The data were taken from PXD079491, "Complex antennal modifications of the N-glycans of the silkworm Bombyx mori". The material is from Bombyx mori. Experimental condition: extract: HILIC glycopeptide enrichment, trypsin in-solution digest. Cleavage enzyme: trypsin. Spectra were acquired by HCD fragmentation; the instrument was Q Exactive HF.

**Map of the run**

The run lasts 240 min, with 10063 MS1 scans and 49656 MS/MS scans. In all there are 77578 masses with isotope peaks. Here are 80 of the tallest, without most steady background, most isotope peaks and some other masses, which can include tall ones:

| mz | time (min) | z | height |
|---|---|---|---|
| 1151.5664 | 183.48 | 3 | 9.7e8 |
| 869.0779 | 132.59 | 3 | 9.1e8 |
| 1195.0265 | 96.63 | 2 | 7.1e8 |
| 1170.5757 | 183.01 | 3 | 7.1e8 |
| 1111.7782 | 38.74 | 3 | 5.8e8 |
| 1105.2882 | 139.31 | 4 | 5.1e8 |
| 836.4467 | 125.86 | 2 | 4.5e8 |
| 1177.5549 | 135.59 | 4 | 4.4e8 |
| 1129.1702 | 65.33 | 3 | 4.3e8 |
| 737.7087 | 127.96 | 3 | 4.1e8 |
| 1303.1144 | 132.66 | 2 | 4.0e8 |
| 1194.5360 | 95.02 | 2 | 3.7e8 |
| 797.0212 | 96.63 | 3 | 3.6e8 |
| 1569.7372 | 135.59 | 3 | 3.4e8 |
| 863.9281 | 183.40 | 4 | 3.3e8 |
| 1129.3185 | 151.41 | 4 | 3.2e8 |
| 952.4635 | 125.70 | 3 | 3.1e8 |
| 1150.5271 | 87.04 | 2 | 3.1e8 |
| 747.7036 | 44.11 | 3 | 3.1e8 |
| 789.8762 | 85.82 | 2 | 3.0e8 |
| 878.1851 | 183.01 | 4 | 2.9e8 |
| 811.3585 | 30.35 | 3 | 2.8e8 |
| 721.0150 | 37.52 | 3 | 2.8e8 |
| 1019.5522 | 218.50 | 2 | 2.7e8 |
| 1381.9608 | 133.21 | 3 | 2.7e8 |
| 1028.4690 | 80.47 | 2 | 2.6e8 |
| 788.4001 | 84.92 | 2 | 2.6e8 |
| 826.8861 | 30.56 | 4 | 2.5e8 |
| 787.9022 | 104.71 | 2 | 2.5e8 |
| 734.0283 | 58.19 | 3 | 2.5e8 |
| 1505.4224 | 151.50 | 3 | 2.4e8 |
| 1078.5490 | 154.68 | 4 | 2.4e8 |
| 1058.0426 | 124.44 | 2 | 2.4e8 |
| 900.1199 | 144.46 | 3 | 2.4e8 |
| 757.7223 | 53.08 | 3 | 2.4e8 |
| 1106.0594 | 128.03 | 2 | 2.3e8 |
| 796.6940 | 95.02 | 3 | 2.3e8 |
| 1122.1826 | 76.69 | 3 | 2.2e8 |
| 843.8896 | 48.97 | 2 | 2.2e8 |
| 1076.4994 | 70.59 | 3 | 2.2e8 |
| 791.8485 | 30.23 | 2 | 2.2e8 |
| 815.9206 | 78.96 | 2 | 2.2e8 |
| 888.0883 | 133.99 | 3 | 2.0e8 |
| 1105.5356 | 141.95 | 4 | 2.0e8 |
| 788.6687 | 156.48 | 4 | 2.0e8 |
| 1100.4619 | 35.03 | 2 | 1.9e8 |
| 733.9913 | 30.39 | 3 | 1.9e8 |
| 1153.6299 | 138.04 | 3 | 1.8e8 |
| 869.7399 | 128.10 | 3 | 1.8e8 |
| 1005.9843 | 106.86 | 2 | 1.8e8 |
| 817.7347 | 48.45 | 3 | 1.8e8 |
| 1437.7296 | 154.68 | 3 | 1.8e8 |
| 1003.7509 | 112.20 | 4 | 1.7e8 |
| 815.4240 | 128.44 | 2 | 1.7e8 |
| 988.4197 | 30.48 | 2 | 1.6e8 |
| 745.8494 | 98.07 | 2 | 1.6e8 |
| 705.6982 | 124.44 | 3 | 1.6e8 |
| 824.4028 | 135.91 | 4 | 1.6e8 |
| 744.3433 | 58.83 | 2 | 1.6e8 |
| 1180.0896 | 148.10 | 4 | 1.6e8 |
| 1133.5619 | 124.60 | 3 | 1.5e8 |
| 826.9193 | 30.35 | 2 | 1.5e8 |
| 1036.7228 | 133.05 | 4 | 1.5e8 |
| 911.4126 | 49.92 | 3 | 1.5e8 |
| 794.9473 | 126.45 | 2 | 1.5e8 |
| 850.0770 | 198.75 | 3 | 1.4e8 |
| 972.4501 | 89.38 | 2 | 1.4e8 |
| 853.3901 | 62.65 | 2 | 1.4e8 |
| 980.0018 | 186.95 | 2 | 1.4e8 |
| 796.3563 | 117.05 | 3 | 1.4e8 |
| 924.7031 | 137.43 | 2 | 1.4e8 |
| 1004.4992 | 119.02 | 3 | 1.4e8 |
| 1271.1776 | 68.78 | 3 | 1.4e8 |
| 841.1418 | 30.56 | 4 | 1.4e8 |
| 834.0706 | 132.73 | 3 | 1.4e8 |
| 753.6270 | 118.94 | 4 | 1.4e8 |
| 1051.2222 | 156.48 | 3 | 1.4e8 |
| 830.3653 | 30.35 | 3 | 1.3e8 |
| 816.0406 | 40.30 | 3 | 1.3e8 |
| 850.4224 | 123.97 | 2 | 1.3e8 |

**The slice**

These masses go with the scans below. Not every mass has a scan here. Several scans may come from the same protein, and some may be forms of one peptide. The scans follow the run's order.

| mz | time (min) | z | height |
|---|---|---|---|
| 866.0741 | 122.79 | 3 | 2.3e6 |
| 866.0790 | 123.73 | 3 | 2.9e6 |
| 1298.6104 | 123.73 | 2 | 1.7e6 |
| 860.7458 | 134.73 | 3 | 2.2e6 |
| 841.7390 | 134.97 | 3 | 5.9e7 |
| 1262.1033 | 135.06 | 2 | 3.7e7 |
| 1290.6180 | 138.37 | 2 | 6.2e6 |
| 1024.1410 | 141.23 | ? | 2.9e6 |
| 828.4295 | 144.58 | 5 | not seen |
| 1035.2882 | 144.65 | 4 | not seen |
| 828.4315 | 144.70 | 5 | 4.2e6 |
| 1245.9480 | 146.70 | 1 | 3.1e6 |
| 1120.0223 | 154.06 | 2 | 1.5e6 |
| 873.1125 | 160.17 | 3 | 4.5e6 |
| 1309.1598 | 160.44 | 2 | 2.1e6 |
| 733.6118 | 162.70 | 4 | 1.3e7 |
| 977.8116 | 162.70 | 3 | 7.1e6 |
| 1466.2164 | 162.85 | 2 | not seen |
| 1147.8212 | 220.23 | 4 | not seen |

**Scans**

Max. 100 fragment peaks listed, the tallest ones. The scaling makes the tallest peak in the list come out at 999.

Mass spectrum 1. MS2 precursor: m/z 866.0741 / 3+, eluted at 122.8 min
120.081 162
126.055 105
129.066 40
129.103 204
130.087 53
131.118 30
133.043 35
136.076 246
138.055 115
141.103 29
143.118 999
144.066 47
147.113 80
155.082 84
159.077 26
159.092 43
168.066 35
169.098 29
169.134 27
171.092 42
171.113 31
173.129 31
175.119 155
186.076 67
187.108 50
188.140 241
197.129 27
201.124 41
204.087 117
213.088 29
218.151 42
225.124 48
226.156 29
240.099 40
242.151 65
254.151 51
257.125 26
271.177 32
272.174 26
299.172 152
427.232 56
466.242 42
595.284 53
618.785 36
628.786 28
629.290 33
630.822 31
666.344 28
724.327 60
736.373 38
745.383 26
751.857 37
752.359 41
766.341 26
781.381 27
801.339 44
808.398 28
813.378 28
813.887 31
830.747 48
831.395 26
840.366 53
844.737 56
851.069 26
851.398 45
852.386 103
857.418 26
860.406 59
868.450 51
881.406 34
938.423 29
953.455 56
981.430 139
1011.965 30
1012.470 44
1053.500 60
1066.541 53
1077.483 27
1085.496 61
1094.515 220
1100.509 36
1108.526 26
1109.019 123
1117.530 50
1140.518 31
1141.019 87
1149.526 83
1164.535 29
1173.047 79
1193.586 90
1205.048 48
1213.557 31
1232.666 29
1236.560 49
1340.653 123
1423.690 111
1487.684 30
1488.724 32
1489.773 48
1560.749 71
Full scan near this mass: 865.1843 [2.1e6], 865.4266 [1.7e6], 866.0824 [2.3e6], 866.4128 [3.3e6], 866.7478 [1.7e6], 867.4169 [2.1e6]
Potential peptides:
* [Carbamidomethyl]-LQQFFNHHM[Oxidation]FVLEQEEYQR - strong, 85%
Explained peaks:
120.081 immonium F
136.076 immonium Y
143.118 a1
171.113 b1
175.119 y1
257.125 int(QQ)
271.177 a2
299.172 b2
427.232 b3
466.242 y3
595.284 y4
628.786 b9++
629.290 b9++ isotope
724.327 y5
751.857 b11++
752.359 b11++ isotope
808.398 b12++
844.737 precursor-CH4SO+++
852.386 y6
860.406 precursor-NH3+++
881.406 y13++
938.423 y14++
981.430 y7
1011.965 y15++
1012.470 y15++ isotope
1053.500 y16-CH4SO++
1077.483 y8-NH3
1085.496 y16++
1094.515 y8
1117.530 y17-CH4SO++
1140.518 y17-H2O++
1141.019 y17-NH3++
1149.526 y17++
1193.586 y9
1205.048 y18-NH3++
1213.557 y18++
1340.653 y10
1423.690 y11-CH4SO
1487.684 y11
1560.749 y12-CH4SO

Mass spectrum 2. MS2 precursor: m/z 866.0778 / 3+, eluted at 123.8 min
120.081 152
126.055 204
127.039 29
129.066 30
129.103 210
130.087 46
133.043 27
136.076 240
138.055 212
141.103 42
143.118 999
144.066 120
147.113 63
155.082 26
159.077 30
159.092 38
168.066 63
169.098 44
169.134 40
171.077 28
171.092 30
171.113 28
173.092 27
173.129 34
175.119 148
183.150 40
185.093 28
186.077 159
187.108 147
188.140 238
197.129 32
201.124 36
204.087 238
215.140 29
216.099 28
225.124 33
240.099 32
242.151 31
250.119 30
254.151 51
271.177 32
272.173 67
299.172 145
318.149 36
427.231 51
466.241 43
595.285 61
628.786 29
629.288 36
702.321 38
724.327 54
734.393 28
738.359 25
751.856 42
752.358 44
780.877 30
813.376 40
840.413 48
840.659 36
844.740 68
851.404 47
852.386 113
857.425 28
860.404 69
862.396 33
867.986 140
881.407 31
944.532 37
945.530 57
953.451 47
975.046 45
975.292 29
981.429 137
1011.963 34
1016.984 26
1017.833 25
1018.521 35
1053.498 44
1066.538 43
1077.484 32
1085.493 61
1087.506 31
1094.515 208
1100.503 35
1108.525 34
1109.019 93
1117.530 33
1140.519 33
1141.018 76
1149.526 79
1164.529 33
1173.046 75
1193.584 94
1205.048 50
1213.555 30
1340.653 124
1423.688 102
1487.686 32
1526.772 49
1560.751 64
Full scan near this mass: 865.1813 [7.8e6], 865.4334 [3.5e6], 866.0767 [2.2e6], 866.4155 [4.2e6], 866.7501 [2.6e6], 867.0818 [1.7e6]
Same precursor as scan 1. Recurring here: that scan's y9, y10, y11, y13++, y15++, y16++, y17++ and y18++.
Potential peptides:
* [Carbamidomethyl]-LQQFFNHHM[Oxidation]FVLEQEEYQR - strong, 85%
Explained peaks:
120.081 immonium F
136.076 immonium Y
143.118 a1
171.113 b1
175.119 y1
271.177 a2
299.172 b2
427.231 b3
466.241 y3
595.285 y4
628.786 b9++
629.288 b9++ isotope
702.321 b10++
724.327 y5
751.856 b11++
752.358 b11++ isotope
844.740 precursor-CH4SO+++
852.386 y6
860.404 precursor-NH3+++
881.407 y13++
981.429 y7
1011.963 y15++
1053.498 y16-CH4SO++
1077.484 y8-NH3
1085.493 y16++
1094.515 y8
1117.530 y17-CH4SO++
1140.519 y17-H2O++
1141.018 y17-NH3++
1149.526 y17++
1193.584 y9
1205.048 y18-NH3++
1213.555 y18++
1340.653 y10
1423.688 y11-CH4SO
1487.686 y11
1560.751 y12-CH4SO

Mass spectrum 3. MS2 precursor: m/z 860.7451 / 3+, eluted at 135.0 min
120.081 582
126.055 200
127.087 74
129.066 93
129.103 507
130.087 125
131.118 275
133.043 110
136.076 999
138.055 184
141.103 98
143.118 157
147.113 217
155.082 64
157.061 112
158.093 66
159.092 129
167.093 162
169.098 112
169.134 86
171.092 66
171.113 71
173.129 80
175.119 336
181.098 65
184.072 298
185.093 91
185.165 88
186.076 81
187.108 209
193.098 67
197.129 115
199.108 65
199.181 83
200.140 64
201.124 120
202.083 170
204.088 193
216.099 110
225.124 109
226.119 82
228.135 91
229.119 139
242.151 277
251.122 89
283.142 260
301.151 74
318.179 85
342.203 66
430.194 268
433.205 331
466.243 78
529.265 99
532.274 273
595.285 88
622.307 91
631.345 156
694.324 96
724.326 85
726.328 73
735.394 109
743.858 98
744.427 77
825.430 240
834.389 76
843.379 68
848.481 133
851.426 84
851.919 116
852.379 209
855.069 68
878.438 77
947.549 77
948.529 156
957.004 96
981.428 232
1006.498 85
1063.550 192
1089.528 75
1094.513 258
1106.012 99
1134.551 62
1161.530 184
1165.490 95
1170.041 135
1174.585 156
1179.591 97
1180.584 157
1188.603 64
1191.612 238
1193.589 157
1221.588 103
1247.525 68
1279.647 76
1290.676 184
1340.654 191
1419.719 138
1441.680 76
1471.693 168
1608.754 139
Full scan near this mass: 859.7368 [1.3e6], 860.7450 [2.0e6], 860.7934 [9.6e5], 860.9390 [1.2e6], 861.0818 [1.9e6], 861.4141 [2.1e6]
Relative to scan 1, this peptide measures about 15.99 Da lighter. Shared peaks include scan 1's y3, y4, y5, y6, y7, y8, y9 and y10. Shifted by that mass, divided by the ion's charge: scan 1's b11++ to 743.858, y11 to 1471.693.
Potential peptides:
* LQQFFNH[Carbamidomethyl]HMFVLEQEEYQR - weak, 60%
* LQQFFNHH[Carbamidomethyl]MFVLEQEEYQR - very weak, 10%
Same sequence; the site is what is uncertain.
Explained peaks (top candidate):
120.081 immonium F
136.076 immonium Y
158.093 y1-NH3
175.119 y1
225.124 b2-NH3
242.151 b2
342.203 int(VLE)
466.243 y3
595.285 y4
694.324 b10++
724.326 y5
743.858 b11++
852.379 y6
855.069 precursor-NH3+++
981.428 y7
1094.513 y8
1106.012 y16++
1161.530 y17-NH3++
1170.041 y17++
1193.589 y9
1340.654 y10
1471.693 y11
1608.754 y12

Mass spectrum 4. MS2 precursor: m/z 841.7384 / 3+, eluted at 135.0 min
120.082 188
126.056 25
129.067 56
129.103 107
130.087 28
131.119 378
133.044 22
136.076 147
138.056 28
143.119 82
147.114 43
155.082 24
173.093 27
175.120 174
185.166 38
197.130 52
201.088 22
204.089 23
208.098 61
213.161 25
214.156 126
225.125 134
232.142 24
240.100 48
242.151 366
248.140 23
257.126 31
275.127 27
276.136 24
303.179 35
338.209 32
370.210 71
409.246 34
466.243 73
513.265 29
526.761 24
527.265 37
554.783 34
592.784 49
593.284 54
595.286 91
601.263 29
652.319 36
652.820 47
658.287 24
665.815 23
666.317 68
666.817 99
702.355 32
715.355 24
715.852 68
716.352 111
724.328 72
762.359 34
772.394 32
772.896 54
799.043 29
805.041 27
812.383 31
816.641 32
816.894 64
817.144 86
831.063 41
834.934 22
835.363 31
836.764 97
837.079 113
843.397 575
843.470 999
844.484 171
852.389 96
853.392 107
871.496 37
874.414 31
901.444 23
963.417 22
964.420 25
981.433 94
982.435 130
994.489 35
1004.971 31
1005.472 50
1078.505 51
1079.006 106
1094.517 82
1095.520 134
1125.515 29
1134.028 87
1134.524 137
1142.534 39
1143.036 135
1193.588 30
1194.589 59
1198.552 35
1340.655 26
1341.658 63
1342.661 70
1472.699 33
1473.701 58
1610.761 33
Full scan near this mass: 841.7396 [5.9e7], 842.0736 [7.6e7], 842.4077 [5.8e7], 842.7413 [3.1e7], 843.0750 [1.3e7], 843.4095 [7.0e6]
Relative to scan 1, the neutral mass is about 73.01 Da lighter. Shared peaks include that scan's y3, y4, y5, y6, y7, y8, y9 and y10. Moved by the same mass, divided by the ion's charge: that scan's b11++ to 715.355.
Potential peptides:
* LQQFFNHHMFVLEQEEYQR - very strong, 99%
Explained peaks:
120.082 immonium F
136.076 immonium Y
175.120 y1
214.156 a2
225.125 b2-NH3
242.151 b2
303.179 y2
370.210 b3
466.243 y3
526.761 b8++
595.286 y4
665.815 b10++
715.355 b11++
724.328 y5
835.363 y6-NH3
852.389 y6
963.417 y7-H2O
964.420 y7-H2O isotope
981.433 y7
1094.517 y8
1193.588 y9
1340.655 y10

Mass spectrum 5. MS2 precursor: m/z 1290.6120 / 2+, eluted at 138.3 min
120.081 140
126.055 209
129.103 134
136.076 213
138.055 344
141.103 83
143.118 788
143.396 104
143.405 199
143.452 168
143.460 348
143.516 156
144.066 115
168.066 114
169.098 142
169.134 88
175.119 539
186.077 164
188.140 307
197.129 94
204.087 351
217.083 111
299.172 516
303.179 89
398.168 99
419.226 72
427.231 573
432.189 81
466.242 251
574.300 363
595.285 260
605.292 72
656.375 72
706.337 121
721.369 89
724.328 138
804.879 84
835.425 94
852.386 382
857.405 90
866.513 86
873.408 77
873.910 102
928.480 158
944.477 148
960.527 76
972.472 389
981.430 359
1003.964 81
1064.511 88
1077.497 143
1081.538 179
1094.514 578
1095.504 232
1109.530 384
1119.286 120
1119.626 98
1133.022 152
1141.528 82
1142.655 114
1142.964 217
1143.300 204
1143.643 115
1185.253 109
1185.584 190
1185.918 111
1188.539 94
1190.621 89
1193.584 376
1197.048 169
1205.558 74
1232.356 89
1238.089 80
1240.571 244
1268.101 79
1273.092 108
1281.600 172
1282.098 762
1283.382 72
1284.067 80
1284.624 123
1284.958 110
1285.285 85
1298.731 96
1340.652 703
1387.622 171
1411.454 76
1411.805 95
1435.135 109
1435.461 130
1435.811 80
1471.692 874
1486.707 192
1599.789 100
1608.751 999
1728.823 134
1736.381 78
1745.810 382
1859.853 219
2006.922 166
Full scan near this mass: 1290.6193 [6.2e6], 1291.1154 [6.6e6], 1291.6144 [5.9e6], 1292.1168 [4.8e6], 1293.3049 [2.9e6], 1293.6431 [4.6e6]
Against scan 4, this peptide measures about 57.02 Da heavier. The peaks in common include scan 4's y3, y4, y5, y6, y7, y8, y9 and y10. Shifted by that mass: scan 4's b2 to 299.172, b3 to 427.231.
Potential peptides:
* [Carbamidomethyl]-LQQFFNHHMFVLEQEEYQR - strong, 90%
Explained peaks:
120.081 immonium F
136.076 immonium Y
143.118 a1
175.119 y1
299.172 b2
303.179 y2
427.231 b3
466.242 y3
574.300 b4
595.285 y4
721.369 b5
724.328 y5
804.879 y12++
852.386 y6
873.408 y13++
873.910 y13++ isotope
944.477 a7
972.472 b7
981.430 y7
1003.964 y15++
1077.497 y16++
1081.538 a8
1094.514 y8
1109.530 b8
1133.022 y17-NH3++
1141.528 y17++
1193.584 y9
1197.048 y18-NH3++
1205.558 y18++
1240.571 b9
1281.600 precursor-H2O++
1282.098 precursor-NH3++
1340.652 y10
1471.692 y11
1486.707 b11
1599.789 b12
1608.751 y12
1728.823 b13
1745.810 y13
1859.853 y14
2006.922 y15

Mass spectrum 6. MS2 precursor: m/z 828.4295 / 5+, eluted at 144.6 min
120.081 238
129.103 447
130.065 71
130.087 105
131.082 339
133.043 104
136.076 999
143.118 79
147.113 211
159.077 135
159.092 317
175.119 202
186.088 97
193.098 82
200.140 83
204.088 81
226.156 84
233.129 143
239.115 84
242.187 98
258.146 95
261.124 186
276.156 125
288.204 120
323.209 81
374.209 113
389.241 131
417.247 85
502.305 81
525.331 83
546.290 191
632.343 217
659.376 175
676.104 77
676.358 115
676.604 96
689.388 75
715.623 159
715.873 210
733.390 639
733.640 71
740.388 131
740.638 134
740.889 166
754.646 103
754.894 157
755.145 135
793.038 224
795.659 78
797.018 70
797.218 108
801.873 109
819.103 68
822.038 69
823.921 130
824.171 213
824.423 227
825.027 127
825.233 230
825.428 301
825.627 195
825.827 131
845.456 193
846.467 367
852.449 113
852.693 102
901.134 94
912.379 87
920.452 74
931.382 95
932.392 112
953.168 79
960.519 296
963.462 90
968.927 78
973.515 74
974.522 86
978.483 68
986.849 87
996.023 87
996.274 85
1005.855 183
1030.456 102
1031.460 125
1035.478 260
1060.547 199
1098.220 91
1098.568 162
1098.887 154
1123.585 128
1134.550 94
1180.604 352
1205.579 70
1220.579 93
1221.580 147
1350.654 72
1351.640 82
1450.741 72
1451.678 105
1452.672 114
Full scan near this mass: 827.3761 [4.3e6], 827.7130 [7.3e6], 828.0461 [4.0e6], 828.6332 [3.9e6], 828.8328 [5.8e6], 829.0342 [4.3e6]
Potential peptides:
* SAPYLKPKPPKPGC[Carbamidomethyl]QAAHFAIGHYAGNVGYNITGWLEK - strong, 90%
Explained peaks:
120.081 immonium F
129.103 y1-H2O
130.087 y1-NH3
131.082 a2
133.043 immonium C(cam)
136.076 immonium Y
147.113 y1
159.077 b2
159.092 immonium W
258.146 y2-H2O
276.156 y2
323.209 int(PKP)
374.209 int(PYL)
389.241 y3
502.305 int(PYLK)
632.343 y5
733.390 y6
825.027 precursor-NH3^5
825.233 precursor-NH3^5 isotope
825.428 precursor-NH3^5 2nd isotope
825.627 precursor-NH3^5 3rd isotope
846.467 y7
852.449 b16-NH3++
960.519 y8
986.849 b28+++
1005.855 b29+++
1098.220 b31+++
1123.585 y9
1180.604 y10
1450.741 y13
Apparently also in the isolation window: THQEFSSNVTEC[Carbamidomethyl]SQWIEELR [z=3] - y1 175.119, b2 239.115, y2 288.204, y3 417.247, y4 546.290, y5 659.376, y6 845.456, y7 973.515, b9 1030.456, y8 1060.547, y9 1220.579

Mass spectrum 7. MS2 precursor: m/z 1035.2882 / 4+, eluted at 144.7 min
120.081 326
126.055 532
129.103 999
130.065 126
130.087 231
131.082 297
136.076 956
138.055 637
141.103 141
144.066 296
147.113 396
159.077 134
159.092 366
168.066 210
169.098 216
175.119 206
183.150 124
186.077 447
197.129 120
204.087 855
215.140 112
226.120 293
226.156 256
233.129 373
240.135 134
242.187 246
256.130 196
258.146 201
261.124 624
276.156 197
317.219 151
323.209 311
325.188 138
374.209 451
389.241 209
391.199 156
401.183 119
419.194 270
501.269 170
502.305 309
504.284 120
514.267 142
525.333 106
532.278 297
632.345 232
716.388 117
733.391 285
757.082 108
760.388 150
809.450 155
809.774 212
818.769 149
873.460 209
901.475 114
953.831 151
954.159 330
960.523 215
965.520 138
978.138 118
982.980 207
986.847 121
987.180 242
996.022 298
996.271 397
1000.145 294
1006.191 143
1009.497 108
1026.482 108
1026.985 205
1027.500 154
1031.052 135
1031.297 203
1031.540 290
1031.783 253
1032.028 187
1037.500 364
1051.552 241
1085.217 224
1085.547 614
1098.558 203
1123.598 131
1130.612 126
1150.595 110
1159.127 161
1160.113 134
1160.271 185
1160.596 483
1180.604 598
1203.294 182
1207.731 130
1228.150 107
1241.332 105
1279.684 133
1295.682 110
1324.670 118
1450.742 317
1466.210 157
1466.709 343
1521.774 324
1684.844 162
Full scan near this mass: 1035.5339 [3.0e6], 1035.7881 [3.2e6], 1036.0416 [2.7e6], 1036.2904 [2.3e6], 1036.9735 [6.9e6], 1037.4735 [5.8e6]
The same neutral mass as scan 6, at another charge and at about the same time. Shared peaks include scan 6's y2, y3, y5, y6, y8, y9, y10 and y13.
Potential peptides:
* SAPYLKPKPPKPGC[Carbamidomethyl]QAAHFAIGHYAGNVGYNITGWLEK - very strong, 99%
Explained peaks:
120.081 immonium F
129.103 y1-H2O
130.065 y2-NH3++
130.087 y1-NH3
131.082 a2
136.076 immonium Y
147.113 y1
159.077 b2
159.092 immonium W
256.130 b3
258.146 y2-H2O
276.156 y2
323.209 int(PKP)
374.209 int(PYL)
389.241 y3
391.199 a4
401.183 b4-H2O
419.194 b4
502.305 int(PYLK)
504.284 a5
514.267 b5-H2O
532.278 b5
632.345 y5
716.388 b20+++
733.391 y6
818.769 b23+++
953.831 b27+++
954.159 b27+++ isotope
960.523 y8
986.847 b28+++
987.180 b28+++ isotope
1032.028 y19++
1085.217 y30+++
1085.547 y30+++ isotope
1123.598 y9
1130.612 b21++
1150.595 b22-NH3++
1159.127 b22++
1160.271 y32+++
1160.596 y32+++ isotope
1180.604 y10
1207.731 b11
1279.684 y11
1450.742 y13
1466.210 y27++
1466.709 y27++ isotope
1521.774 y14
1684.844 y15

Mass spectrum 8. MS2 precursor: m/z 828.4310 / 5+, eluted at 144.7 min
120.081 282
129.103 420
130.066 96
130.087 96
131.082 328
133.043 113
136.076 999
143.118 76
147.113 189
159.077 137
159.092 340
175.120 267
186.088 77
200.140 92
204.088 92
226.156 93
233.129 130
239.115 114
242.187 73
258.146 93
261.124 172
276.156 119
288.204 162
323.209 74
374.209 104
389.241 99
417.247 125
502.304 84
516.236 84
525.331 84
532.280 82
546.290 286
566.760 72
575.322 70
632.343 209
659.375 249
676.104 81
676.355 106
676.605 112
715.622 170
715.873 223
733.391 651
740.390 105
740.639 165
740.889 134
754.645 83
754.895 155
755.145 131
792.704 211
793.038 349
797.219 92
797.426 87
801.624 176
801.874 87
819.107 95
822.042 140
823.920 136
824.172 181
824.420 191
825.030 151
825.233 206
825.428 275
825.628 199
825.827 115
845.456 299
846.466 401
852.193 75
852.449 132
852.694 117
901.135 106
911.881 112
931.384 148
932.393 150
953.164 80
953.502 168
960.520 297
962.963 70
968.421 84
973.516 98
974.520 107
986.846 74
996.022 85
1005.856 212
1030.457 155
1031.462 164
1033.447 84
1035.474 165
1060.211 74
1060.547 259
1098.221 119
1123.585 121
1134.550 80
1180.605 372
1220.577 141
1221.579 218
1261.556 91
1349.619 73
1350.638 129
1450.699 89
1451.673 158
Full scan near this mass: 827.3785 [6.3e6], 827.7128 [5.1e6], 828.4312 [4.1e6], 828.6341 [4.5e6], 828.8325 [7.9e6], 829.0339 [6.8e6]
Same neutral mass as scan 7, in a different charge state and at about the same time. Recurring here: that scan's y1, y2, y3, y5, y6, y8, y9 and y10.
Potential peptides:
* SAPYLKPKPPKPGC[Carbamidomethyl]QAAHFAIGHYAGNVGYNITGWLEK - strong, 90%
Explained peaks:
120.081 immonium F
129.103 y1-H2O
130.087 y1-NH3
131.082 a2
133.043 immonium C(cam)
136.076 immonium Y
147.113 y1
159.077 b2
159.092 immonium W
258.146 y2-H2O
276.156 y2
323.209 int(PKP)
374.209 int(PYL)
389.241 y3
502.304 int(PYLK)
532.280 b5
575.322 y4
632.343 y5
733.391 y6
825.030 precursor-NH3^5
825.233 precursor-NH3^5 isotope
825.428 precursor-NH3^5 2nd isotope
825.628 precursor-NH3^5 3rd isotope
852.449 b16-NH3++
960.520 y8
986.846 b28+++
1005.856 b29+++
1060.211 b30+++
1098.221 b31+++
1123.585 y9
1180.605 y10
Apparently also in the isolation window: THQEFSSNVTEC[Carbamidomethyl]SQWIEELR [z=3] - y1 175.120, b2 239.115, y2 288.204, y3 417.247, y4 546.290, y5 659.375, y6 845.456, y7 973.516, b9 1030.457, y8 1060.547, y9 1220.577, y10 1349.619

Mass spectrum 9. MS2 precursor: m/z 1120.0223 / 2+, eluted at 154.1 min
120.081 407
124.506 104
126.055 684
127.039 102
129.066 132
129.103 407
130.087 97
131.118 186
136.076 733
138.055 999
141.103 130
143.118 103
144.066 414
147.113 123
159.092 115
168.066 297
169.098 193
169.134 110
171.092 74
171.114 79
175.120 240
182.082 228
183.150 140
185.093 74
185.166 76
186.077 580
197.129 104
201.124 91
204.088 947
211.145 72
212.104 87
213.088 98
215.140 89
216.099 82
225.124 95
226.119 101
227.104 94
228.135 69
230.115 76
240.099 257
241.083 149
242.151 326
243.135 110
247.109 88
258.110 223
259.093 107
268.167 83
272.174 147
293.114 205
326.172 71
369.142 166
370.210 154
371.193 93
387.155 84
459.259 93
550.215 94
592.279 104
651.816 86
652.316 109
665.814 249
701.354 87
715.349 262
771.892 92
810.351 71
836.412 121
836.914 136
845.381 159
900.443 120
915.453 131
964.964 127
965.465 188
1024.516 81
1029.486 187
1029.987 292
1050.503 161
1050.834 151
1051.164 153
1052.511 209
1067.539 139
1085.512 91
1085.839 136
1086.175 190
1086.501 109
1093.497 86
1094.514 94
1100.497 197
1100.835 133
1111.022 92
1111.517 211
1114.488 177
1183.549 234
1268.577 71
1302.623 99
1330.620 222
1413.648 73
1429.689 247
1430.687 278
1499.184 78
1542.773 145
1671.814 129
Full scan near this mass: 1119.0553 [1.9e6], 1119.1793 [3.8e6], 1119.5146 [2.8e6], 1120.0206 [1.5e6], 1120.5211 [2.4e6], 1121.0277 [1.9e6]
Compared with scan 4, this peptide measures about 284.16 Da lighter. Shared peaks include that scan's b2, b3, b10++ and b11++. Shifted by that mass: that scan's y3 to 182.082 (y1 here), y8 to 810.351 (y6 here).
Potential peptides:
* LQQFFNHHMFVLEQEEY - very strong, 99%
Explained peaks:
120.081 immonium F
136.076 immonium Y
182.082 y1
225.124 b2-NH3
242.151 b2
293.114 y2-H2O
369.142 int(EQE-H2O)
370.210 b3
371.193 int(LEQ)
387.155 int(EQE)
550.215 y4-H2O
592.279 b9++
665.814 b10++
715.349 b11++
771.892 b12++
810.351 y6
836.412 b13++
836.914 b13++ isotope
900.443 b14++
915.453 b7
964.964 b15++
965.465 b15++ isotope
1024.516 a8
1029.486 b16++
1029.987 b16++ isotope
1052.511 b8
1111.022 precursor-H2O++
1111.517 precursor-NH3++
1183.549 b9
1302.623 a10
1330.620 b10
1429.689 b11
1430.687 b11 isotope
1542.773 b12
1671.814 b13

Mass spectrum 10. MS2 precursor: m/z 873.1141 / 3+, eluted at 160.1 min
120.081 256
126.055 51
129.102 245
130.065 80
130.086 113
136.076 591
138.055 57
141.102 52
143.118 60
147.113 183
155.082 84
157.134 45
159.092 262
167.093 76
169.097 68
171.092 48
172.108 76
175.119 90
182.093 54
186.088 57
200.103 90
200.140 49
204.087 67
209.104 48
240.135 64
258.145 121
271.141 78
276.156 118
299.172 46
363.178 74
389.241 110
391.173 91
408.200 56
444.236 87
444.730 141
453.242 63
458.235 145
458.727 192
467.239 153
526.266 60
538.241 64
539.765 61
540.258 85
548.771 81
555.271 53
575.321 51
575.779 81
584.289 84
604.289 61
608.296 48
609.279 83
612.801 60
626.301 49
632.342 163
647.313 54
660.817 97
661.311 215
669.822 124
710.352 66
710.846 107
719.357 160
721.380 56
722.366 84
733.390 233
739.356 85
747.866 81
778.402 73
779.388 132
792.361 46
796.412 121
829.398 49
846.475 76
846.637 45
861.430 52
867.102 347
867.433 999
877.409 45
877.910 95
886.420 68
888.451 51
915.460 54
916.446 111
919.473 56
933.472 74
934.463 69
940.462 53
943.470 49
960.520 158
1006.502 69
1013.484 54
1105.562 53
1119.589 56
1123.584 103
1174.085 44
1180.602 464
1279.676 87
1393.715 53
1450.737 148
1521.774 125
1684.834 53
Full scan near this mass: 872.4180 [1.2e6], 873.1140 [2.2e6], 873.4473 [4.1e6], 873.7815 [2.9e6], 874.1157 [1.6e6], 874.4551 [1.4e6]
Against scan 6, the neutral mass is about 1520.79 Da lighter. Shared peaks include that scan's y3, y5, y6, y7, y8, y9, y10 and y13.
Potential peptides:
* QAAHFAIGHYAGNVGYNITGWLEK - very strong, 99%
Explained peaks:
120.081 immonium F
129.102 y1-H2O
130.086 y1-NH3
136.076 immonium Y
147.113 y1
159.092 immonium W
172.108 a2
182.093 b2-H2O
200.103 b2
209.104 int(AH)
258.145 y2-H2O
271.141 b3
276.156 y2
389.241 y3
391.173 b4-NH3
408.200 b4
458.235 b9-H2O++
458.727 b9-NH3++
467.239 b9++
538.241 b5-NH3
539.765 b10-H2O++
540.258 b10-NH3++
548.771 b10++
555.271 b5
575.321 y4
575.779 b11-NH3++
584.289 b11++
604.289 b12-NH3++
608.296 b6-H2O
609.279 b6-NH3
612.801 b12++
626.301 b6
632.342 y5
660.817 b13-H2O++
661.311 b13-NH3++
669.822 b13++
710.352 b14-H2O++
710.846 b14-NH3++
719.357 b14++
721.380 b7-H2O
722.366 b7-NH3
733.390 y6
739.356 b15-NH3++
747.866 b15++
778.402 b8-H2O
779.388 b8-NH3
796.412 b8
829.398 b16++
846.475 y7
867.102 precursor-H2O+++
867.433 precursor-NH3+++
877.409 b17-H2O++
877.910 b17-NH3++
886.420 b17++
915.460 b9-H2O
916.446 b9-NH3
933.472 b9
960.520 y8
1013.484 b20-NH3++
1105.562 y20++
1123.584 y9
1174.085 y21++
1180.602 y10
1279.676 y11
1393.715 y12
1450.737 y13
1521.774 y14
1684.834 y15

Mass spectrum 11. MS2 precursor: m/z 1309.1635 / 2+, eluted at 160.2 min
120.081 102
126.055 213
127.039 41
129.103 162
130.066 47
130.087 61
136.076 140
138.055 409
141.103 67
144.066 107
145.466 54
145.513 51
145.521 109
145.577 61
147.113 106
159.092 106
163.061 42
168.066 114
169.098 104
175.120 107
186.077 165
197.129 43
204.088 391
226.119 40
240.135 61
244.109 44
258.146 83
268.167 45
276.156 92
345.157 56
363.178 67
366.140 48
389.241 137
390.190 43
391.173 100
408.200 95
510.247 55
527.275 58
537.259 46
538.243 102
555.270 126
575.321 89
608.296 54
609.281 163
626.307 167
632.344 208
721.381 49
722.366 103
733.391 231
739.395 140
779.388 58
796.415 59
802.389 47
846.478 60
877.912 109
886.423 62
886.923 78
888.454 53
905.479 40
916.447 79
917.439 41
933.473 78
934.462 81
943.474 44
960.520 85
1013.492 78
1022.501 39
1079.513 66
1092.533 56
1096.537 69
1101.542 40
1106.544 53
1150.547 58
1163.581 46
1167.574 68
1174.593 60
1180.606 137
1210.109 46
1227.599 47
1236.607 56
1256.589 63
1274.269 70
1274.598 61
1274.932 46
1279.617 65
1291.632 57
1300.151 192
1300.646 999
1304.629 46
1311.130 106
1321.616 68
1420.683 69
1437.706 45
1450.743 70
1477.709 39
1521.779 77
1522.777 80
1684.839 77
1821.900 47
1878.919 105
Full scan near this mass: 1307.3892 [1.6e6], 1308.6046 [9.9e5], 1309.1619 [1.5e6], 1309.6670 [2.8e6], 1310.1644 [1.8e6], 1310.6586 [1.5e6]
The same neutral mass as scan 10, at another charge and at about the same time. Shared peaks include that scan's y5, y6, y7, y8, y10, y13, y14 and y15.
Potential peptides:
* QAAHFAIGHYAGNVGYNITGWLEK - very strong, 99%
Explained peaks:
120.081 immonium F
129.103 y1-H2O
130.087 y1-NH3
136.076 immonium Y
147.113 y1
159.092 immonium W
244.109 int(GW)
258.146 y2-H2O
276.156 y2
345.157 int(TGW)
389.241 y3
390.190 b4-H2O
391.173 b4-NH3
408.200 b4
527.275 a5
537.259 b5-H2O
538.243 b5-NH3
555.270 b5
575.321 y4
608.296 b6-H2O
609.281 b6-NH3
626.307 b6
632.344 y5
721.381 b7-H2O
722.366 b7-NH3
733.391 y6
739.395 b7
779.388 b8-NH3
796.415 b8
846.478 y7
877.912 b17-NH3++
886.423 b17++
886.923 b17++ isotope
905.479 a9
916.447 b9-NH3
933.473 b9
960.520 y8
1013.492 b20-NH3++
1079.513 b10-NH3
1096.537 b10
1150.547 b11-NH3
1163.581 y10-NH3
1167.574 b11
1180.606 y10
1227.599 b23-NH3++
1236.607 y23-NH3++
1300.151 precursor-H2O++
1300.646 precursor-NH3++
1321.616 b13-NH3
1420.683 b14-NH3
1437.706 b14
1450.743 y13
1477.709 b15-NH3
1521.779 y14
1522.777 y14 isotope
1684.839 y15
1821.900 y16
1878.919 y17

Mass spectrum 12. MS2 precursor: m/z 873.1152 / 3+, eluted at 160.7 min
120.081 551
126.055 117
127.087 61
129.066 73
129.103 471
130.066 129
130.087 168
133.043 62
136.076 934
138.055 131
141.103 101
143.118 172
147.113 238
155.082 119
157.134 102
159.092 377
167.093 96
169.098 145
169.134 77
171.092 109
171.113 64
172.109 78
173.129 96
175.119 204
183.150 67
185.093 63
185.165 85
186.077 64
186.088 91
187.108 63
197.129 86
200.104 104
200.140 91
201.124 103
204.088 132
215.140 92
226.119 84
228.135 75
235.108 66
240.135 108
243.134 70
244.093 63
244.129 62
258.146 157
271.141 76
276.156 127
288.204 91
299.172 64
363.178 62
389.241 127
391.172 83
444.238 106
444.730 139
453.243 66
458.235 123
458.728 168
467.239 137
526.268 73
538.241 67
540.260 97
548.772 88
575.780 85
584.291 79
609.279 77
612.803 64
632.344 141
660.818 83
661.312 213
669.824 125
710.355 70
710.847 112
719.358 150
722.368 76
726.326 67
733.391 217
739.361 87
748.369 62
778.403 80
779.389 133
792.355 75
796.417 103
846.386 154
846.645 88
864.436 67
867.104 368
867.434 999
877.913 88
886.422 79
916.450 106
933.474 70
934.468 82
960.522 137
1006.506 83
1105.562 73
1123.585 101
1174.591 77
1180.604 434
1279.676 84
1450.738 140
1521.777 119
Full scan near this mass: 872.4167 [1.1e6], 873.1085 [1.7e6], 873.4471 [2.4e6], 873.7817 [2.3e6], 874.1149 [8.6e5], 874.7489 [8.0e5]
The same precursor as scan 10. Shared peaks include that scan's y6, y8, y9, y10, y11, y13, y14 and y20++.
Potential peptides:
* QAAHFAIGHYAGNVGYNITGWLEK - very strong, 99%
Explained peaks:
120.081 immonium F
129.066 int(AG)
129.103 y1-H2O
130.087 y1-NH3
136.076 immonium Y
143.118 int(IG-CO)
147.113 y1
159.092 immonium W
171.113 int(IG)
172.109 a2
197.129 int(IT-H2O)
200.104 b2
200.140 int(NI-CO)
215.140 int(IT)
228.135 int(NI)
235.108 int(YA)
243.134 int(LE)
258.146 y2-H2O
271.141 b3
276.156 y2
389.241 y3
391.172 b4-NH3
458.235 b9-H2O++
458.728 b9-NH3++
467.239 b9++
538.241 b5-NH3
540.260 b10-NH3++
548.772 b10++
575.780 b11-NH3++
584.291 b11++
609.279 b6-NH3
612.803 b12++
632.344 y5
660.818 b13-H2O++
661.312 b13-NH3++
669.824 b13++
710.355 b14-H2O++
710.847 b14-NH3++
719.358 b14++
722.368 b7-NH3
733.391 y6
739.361 b15-NH3++
778.403 b8-H2O
779.389 b8-NH3
796.417 b8
867.104 precursor-H2O+++
867.434 precursor-NH3+++
877.913 b17-NH3++
886.422 b17++
916.450 b9-NH3
933.474 b9
960.522 y8
1105.562 y20++
1123.585 y9
1180.604 y10
1279.676 y11
1450.738 y13
1521.777 y14

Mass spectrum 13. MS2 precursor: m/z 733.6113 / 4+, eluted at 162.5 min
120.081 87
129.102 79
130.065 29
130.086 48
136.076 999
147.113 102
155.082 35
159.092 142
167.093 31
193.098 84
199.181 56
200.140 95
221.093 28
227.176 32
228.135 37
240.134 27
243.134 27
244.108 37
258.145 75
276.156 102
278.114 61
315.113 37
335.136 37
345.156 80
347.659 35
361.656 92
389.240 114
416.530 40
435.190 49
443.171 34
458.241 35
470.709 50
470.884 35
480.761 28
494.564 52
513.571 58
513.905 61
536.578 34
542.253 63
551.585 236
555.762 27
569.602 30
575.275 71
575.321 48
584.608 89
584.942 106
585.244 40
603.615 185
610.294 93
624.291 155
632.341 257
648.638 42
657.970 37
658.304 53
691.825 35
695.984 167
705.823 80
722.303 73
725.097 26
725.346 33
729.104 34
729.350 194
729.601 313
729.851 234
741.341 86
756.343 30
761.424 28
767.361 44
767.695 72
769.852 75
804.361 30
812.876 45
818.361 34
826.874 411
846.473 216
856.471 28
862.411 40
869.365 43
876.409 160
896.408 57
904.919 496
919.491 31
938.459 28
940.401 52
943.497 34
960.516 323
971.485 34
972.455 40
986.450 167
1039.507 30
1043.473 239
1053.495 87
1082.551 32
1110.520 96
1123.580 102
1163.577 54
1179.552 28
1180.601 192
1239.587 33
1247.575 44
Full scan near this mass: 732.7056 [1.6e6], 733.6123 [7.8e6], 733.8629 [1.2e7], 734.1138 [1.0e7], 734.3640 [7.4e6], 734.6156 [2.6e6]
Compared with scan 12, this peptide measures about 314.09 Da heavier. Shared peaks include scan 12's y1, y2, y3, y5, y8, y9 and y10. Shifted by that mass, divided by the ion's charge: scan 12's b3 to 585.244 (b6 here), b8 to 1110.520 (b11 here), b9 to 1247.575 (b12 here), b9++ to 624.291 (b12++ here), b10++ to 705.823 (b13++ here).
Potential peptides:
* PGC[Carbamidomethyl]QAAHFAIGHYAGNVGYNITGWLEK - very strong, 99%
Explained peaks:
120.081 immonium F
129.102 y1-H2O
130.086 y1-NH3
136.076 immonium Y
147.113 y1
155.082 b2
159.092 immonium W
193.098 int(GY-CO)
200.140 int(NI-CO)
221.093 int(GY)
228.135 int(NI)
243.134 int(LE)
244.108 int(GW)
258.145 y2-H2O
276.156 y2
278.114 int(YN)
315.113 b3
335.136 int(GYN)
345.156 int(TGW)
361.656 b7++
389.240 y3
416.530 b12+++
435.190 b8++
443.171 b4
458.241 int(ITGW)
470.709 b9++
470.884 b13+++
480.761 y8++
494.564 b14+++
513.571 b15+++
513.905 b15+++ isotope
551.585 b16+++
555.762 b11++
575.321 y4
584.608 b17+++
584.942 b17+++ isotope
585.244 b6
603.615 b18+++
624.291 b12++
632.341 y5
657.970 b19+++
658.304 b19+++ isotope
695.984 b20+++
705.823 b13++
722.303 b7
729.104 precursor-H2O++++
729.350 precursor-NH3++++
729.601 precursor-NH3++++ isotope
729.851 precursor-NH3++++ 2nd isotope
741.341 b14++
767.361 b22+++
767.695 b22+++ isotope
769.852 b15++
818.361 b16-NH3++
826.874 b16++
846.473 y7
876.409 b17++
896.408 b18-NH3++
904.919 b18++
943.497 y8-NH3
960.516 y8
986.450 b19++
1043.473 b20++
1053.495 b10
1110.520 b11
1123.580 y9
1163.577 y10-NH3
1180.601 y10
1247.575 b12

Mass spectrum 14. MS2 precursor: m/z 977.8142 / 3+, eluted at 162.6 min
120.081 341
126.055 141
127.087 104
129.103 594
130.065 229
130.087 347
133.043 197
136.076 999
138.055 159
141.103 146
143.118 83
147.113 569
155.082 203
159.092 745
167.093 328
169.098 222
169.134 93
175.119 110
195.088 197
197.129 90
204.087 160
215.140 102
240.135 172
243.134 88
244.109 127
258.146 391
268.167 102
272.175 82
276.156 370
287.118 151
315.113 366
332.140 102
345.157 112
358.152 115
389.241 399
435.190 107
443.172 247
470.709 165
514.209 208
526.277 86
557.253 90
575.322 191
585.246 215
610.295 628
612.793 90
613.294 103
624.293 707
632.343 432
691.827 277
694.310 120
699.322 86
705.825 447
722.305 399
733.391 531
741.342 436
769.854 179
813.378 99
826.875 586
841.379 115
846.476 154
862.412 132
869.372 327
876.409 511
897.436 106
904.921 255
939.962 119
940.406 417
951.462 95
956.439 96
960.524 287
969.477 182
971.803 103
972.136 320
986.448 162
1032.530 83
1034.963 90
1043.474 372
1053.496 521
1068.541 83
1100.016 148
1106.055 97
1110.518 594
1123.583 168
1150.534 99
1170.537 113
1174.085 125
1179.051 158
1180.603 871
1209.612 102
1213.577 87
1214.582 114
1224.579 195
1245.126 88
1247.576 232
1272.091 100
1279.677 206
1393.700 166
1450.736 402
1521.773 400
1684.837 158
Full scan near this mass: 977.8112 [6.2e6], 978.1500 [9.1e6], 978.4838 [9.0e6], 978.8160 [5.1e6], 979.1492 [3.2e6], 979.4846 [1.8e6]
Same neutral mass as scan 13, at another charge and at about the same time. The peaks in common include that scan's y2, y3, y4, y5, y7, y8, y9 and y10.
Potential peptides:
* PGC[Carbamidomethyl]QAAHFAIGHYAGNVGYNITGWLEK - very strong, 99%
Explained peaks:
120.081 immonium F
127.087 a2
129.103 y1-H2O
130.087 y1-NH3
133.043 immonium C(cam)
136.076 immonium Y
147.113 y1
155.082 b2
159.092 immonium W
167.093 int(GH-CO)
195.088 int(GH)
197.129 int(IT-H2O)
215.140 int(IT)
243.134 int(LE)
244.109 int(GW)
258.146 y2-H2O
276.156 y2
287.118 a3
315.113 b3
345.157 int(TGW)
358.152 int(GHY)
389.241 y3
435.190 b8++
443.172 b4
470.709 b9++
514.209 b5
557.253 a6
575.322 y4
585.246 b6
624.293 b12++
632.343 y5
694.310 a7
705.825 b13++
722.305 b7
733.391 y6
741.342 b14++
769.854 b15++
826.875 b16++
841.379 a8
846.476 y7
869.372 b8
876.409 b17++
904.921 b18++
939.962 y17++
940.406 b9
960.524 y8
971.803 precursor-H2O+++
972.136 precursor-NH3+++
986.448 b19++
1034.963 b20-NH3++
1043.474 b20++
1053.496 b10
1100.016 b21++
1110.518 b11
1123.583 y9
1150.534 b22++
1170.537 b23-NH3++
1174.085 y21++
1179.051 b23++
1180.603 y10
1209.612 y22++
1245.126 y23++
1247.576 b12
1272.091 b24++
1279.677 y11
1450.736 y13
1521.773 y14
1684.837 y15

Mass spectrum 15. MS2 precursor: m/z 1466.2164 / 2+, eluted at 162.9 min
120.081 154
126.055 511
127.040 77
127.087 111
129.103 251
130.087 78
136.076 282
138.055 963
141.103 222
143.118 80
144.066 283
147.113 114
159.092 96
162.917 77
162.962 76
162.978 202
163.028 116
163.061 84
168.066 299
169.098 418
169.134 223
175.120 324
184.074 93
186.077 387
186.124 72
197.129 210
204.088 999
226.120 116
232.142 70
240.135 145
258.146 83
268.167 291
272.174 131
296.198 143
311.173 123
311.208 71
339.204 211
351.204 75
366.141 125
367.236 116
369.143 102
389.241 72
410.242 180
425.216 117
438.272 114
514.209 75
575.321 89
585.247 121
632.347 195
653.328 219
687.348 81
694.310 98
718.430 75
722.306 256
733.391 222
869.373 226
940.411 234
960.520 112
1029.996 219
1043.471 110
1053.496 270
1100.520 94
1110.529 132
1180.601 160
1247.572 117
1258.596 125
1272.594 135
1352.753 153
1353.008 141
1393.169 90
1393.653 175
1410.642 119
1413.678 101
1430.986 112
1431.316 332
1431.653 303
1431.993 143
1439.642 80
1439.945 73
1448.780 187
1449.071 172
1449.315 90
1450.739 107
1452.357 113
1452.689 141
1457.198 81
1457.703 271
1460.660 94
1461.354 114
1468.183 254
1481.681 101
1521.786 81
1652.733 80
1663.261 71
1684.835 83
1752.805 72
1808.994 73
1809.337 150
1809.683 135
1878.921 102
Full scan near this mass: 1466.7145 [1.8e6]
Same neutral mass as scan 13, at another charge and at about the same time. The peaks in common include scan 13's b12, b20++, y1, y3, y4, y5, y8 and y10.
Potential peptides:
* PGC[Carbamidomethyl]QAAHFAIGHYAGNVGYNITGWLEK - very strong, 99%
Explained peaks:
120.081 immonium F
127.087 a2
129.103 y1-H2O
130.087 y1-NH3
136.076 immonium Y
147.113 y1
159.092 immonium W
258.146 y2-H2O
389.241 y3
514.209 b5
575.321 y4
585.247 b6
632.347 y5
694.310 a7
722.306 b7
733.391 y6
869.373 b8
940.411 b9
960.520 y8
1043.471 b20++
1053.496 b10
1110.529 b11
1180.601 y10
1247.572 b12
1393.169 b26++
1410.642 b13
1450.739 y13
1457.198 precursor-H2O++
1457.703 precursor-NH3++
1481.681 b14
1521.786 y14
1652.733 b16
1684.835 y15
1878.921 y17

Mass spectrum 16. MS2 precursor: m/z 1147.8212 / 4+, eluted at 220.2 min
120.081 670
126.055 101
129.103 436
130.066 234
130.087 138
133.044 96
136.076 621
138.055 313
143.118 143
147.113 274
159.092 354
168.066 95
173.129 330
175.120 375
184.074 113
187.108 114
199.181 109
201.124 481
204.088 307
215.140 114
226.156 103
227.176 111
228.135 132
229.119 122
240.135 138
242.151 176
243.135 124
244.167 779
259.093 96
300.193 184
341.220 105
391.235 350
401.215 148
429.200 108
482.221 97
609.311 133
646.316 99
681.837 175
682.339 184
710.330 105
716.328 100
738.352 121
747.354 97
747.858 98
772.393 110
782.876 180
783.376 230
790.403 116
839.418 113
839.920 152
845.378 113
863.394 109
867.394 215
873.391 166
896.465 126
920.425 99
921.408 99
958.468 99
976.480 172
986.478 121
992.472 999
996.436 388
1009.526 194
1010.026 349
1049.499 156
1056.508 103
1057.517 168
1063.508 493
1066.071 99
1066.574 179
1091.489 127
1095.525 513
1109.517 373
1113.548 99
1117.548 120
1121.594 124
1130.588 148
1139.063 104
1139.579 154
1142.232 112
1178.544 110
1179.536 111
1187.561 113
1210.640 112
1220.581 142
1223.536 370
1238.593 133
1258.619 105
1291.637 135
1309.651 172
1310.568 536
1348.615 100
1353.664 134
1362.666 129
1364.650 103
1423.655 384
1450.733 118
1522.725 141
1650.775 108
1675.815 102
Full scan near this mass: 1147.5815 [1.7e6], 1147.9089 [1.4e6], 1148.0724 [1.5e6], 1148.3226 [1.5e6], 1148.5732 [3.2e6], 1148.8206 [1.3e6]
Potential peptides:
* EGIEWTFIDFGMDLQNC[Carbamidomethyl]IDLIEKPMGILSILEEESMFPK - strong, 90%
Explained peaks:
120.081 immonium F
129.103 y1-H2O
130.087 y1-NH3
133.044 immonium C(cam)
147.113 y1
159.092 immonium W
226.156 y2-H2O
244.167 y2
391.235 y3
429.200 b4
609.311 y5
646.316 y11-H2O++
716.328 b6
738.352 y6
845.378 b7-H2O
863.394 b7
867.394 y7
958.468 b8-H2O
976.480 b8
996.436 y8
1109.517 y9
1117.548 y29+++
1291.637 y33+++
1309.651 y11
1675.815 y29++

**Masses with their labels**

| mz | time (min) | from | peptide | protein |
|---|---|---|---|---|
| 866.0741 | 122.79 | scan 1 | [Carbamidomethyl]-LQQFFNHHM[Oxidation]FVLEQEEYQR | Myosin heavy chain, muscle (A0A8R2QYX1) |
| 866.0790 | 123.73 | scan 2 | [Carbamidomethyl]-LQQFFNHHM[Oxidation]FVLEQEEYQR | Myosin heavy chain, muscle (A0A8R2QYX1) |
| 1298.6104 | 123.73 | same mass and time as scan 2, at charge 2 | [Carbamidomethyl]-LQQFFNHHM[Oxidation]FVLEQEEYQR | Myosin heavy chain, muscle (A0A8R2QYX1) |
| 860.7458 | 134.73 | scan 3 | LQQFFNH[Carbamidomethyl]HMFVLEQEEYQR (uncertain) | Myosin heavy chain, muscle (A0A8R2QYX1), if the peptide is right |
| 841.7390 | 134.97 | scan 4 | LQQFFNHHMFVLEQEEYQR | Myosin heavy chain, muscle (A0A8R2QYX1) |
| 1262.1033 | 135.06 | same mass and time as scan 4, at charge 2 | LQQFFNHHMFVLEQEEYQR | Myosin heavy chain, muscle (A0A8R2QYX1) |
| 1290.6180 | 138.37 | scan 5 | [Carbamidomethyl]-LQQFFNHHMFVLEQEEYQR | Myosin heavy chain, muscle (A0A8R2QYX1) |
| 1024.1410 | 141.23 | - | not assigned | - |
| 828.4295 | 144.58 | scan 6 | SAPYLKPKPPKPGC[Carbamidomethyl]QAAHFAIGHYAGNVGYNITGWLEK | Myosin heavy chain, muscle (A0A8R2QYX1) |
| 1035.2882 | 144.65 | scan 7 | SAPYLKPKPPKPGC[Carbamidomethyl]QAAHFAIGHYAGNVGYNITGWLEK | Myosin heavy chain, muscle (A0A8R2QYX1) |
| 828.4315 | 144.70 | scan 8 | SAPYLKPKPPKPGC[Carbamidomethyl]QAAHFAIGHYAGNVGYNITGWLEK | Myosin heavy chain, muscle (A0A8R2QYX1) |
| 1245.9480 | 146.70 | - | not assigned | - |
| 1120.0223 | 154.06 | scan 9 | LQQFFNHHMFVLEQEEY | Myosin heavy chain, muscle (A0A8R2QYX1) |
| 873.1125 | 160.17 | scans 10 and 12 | QAAHFAIGHYAGNVGYNITGWLEK | Myosin heavy chain, muscle (A0A8R2QYX1) |
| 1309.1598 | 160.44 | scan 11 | QAAHFAIGHYAGNVGYNITGWLEK | Myosin heavy chain, muscle (A0A8R2QYX1) |
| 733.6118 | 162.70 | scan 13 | PGC[Carbamidomethyl]QAAHFAIGHYAGNVGYNITGWLEK | Myosin heavy chain, muscle (A0A8R2QYX1) |
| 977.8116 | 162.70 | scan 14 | PGC[Carbamidomethyl]QAAHFAIGHYAGNVGYNITGWLEK | Myosin heavy chain, muscle (A0A8R2QYX1) |
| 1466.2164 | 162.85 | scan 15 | PGC[Carbamidomethyl]QAAHFAIGHYAGNVGYNITGWLEK | Myosin heavy chain, muscle (A0A8R2QYX1) |
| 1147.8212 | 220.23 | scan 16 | EGIEWTFIDFGMDLQNC[Carbamidomethyl]IDLIEKPMGILSILEEESMFPK | Myosin heavy chain, muscle (A0A8R2QYX1) |

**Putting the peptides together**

- Scans 1, 2, 4, 5, 6, 7, 8, 9, 10, 11, 12, 13, 14, 15 and 16: 6 peptides of Myosin heavy chain, muscle (A0A8R2QYX1). These scans cover residues 485-542 and 560-597 of its 1967 residues. Scan 3 may belong here too.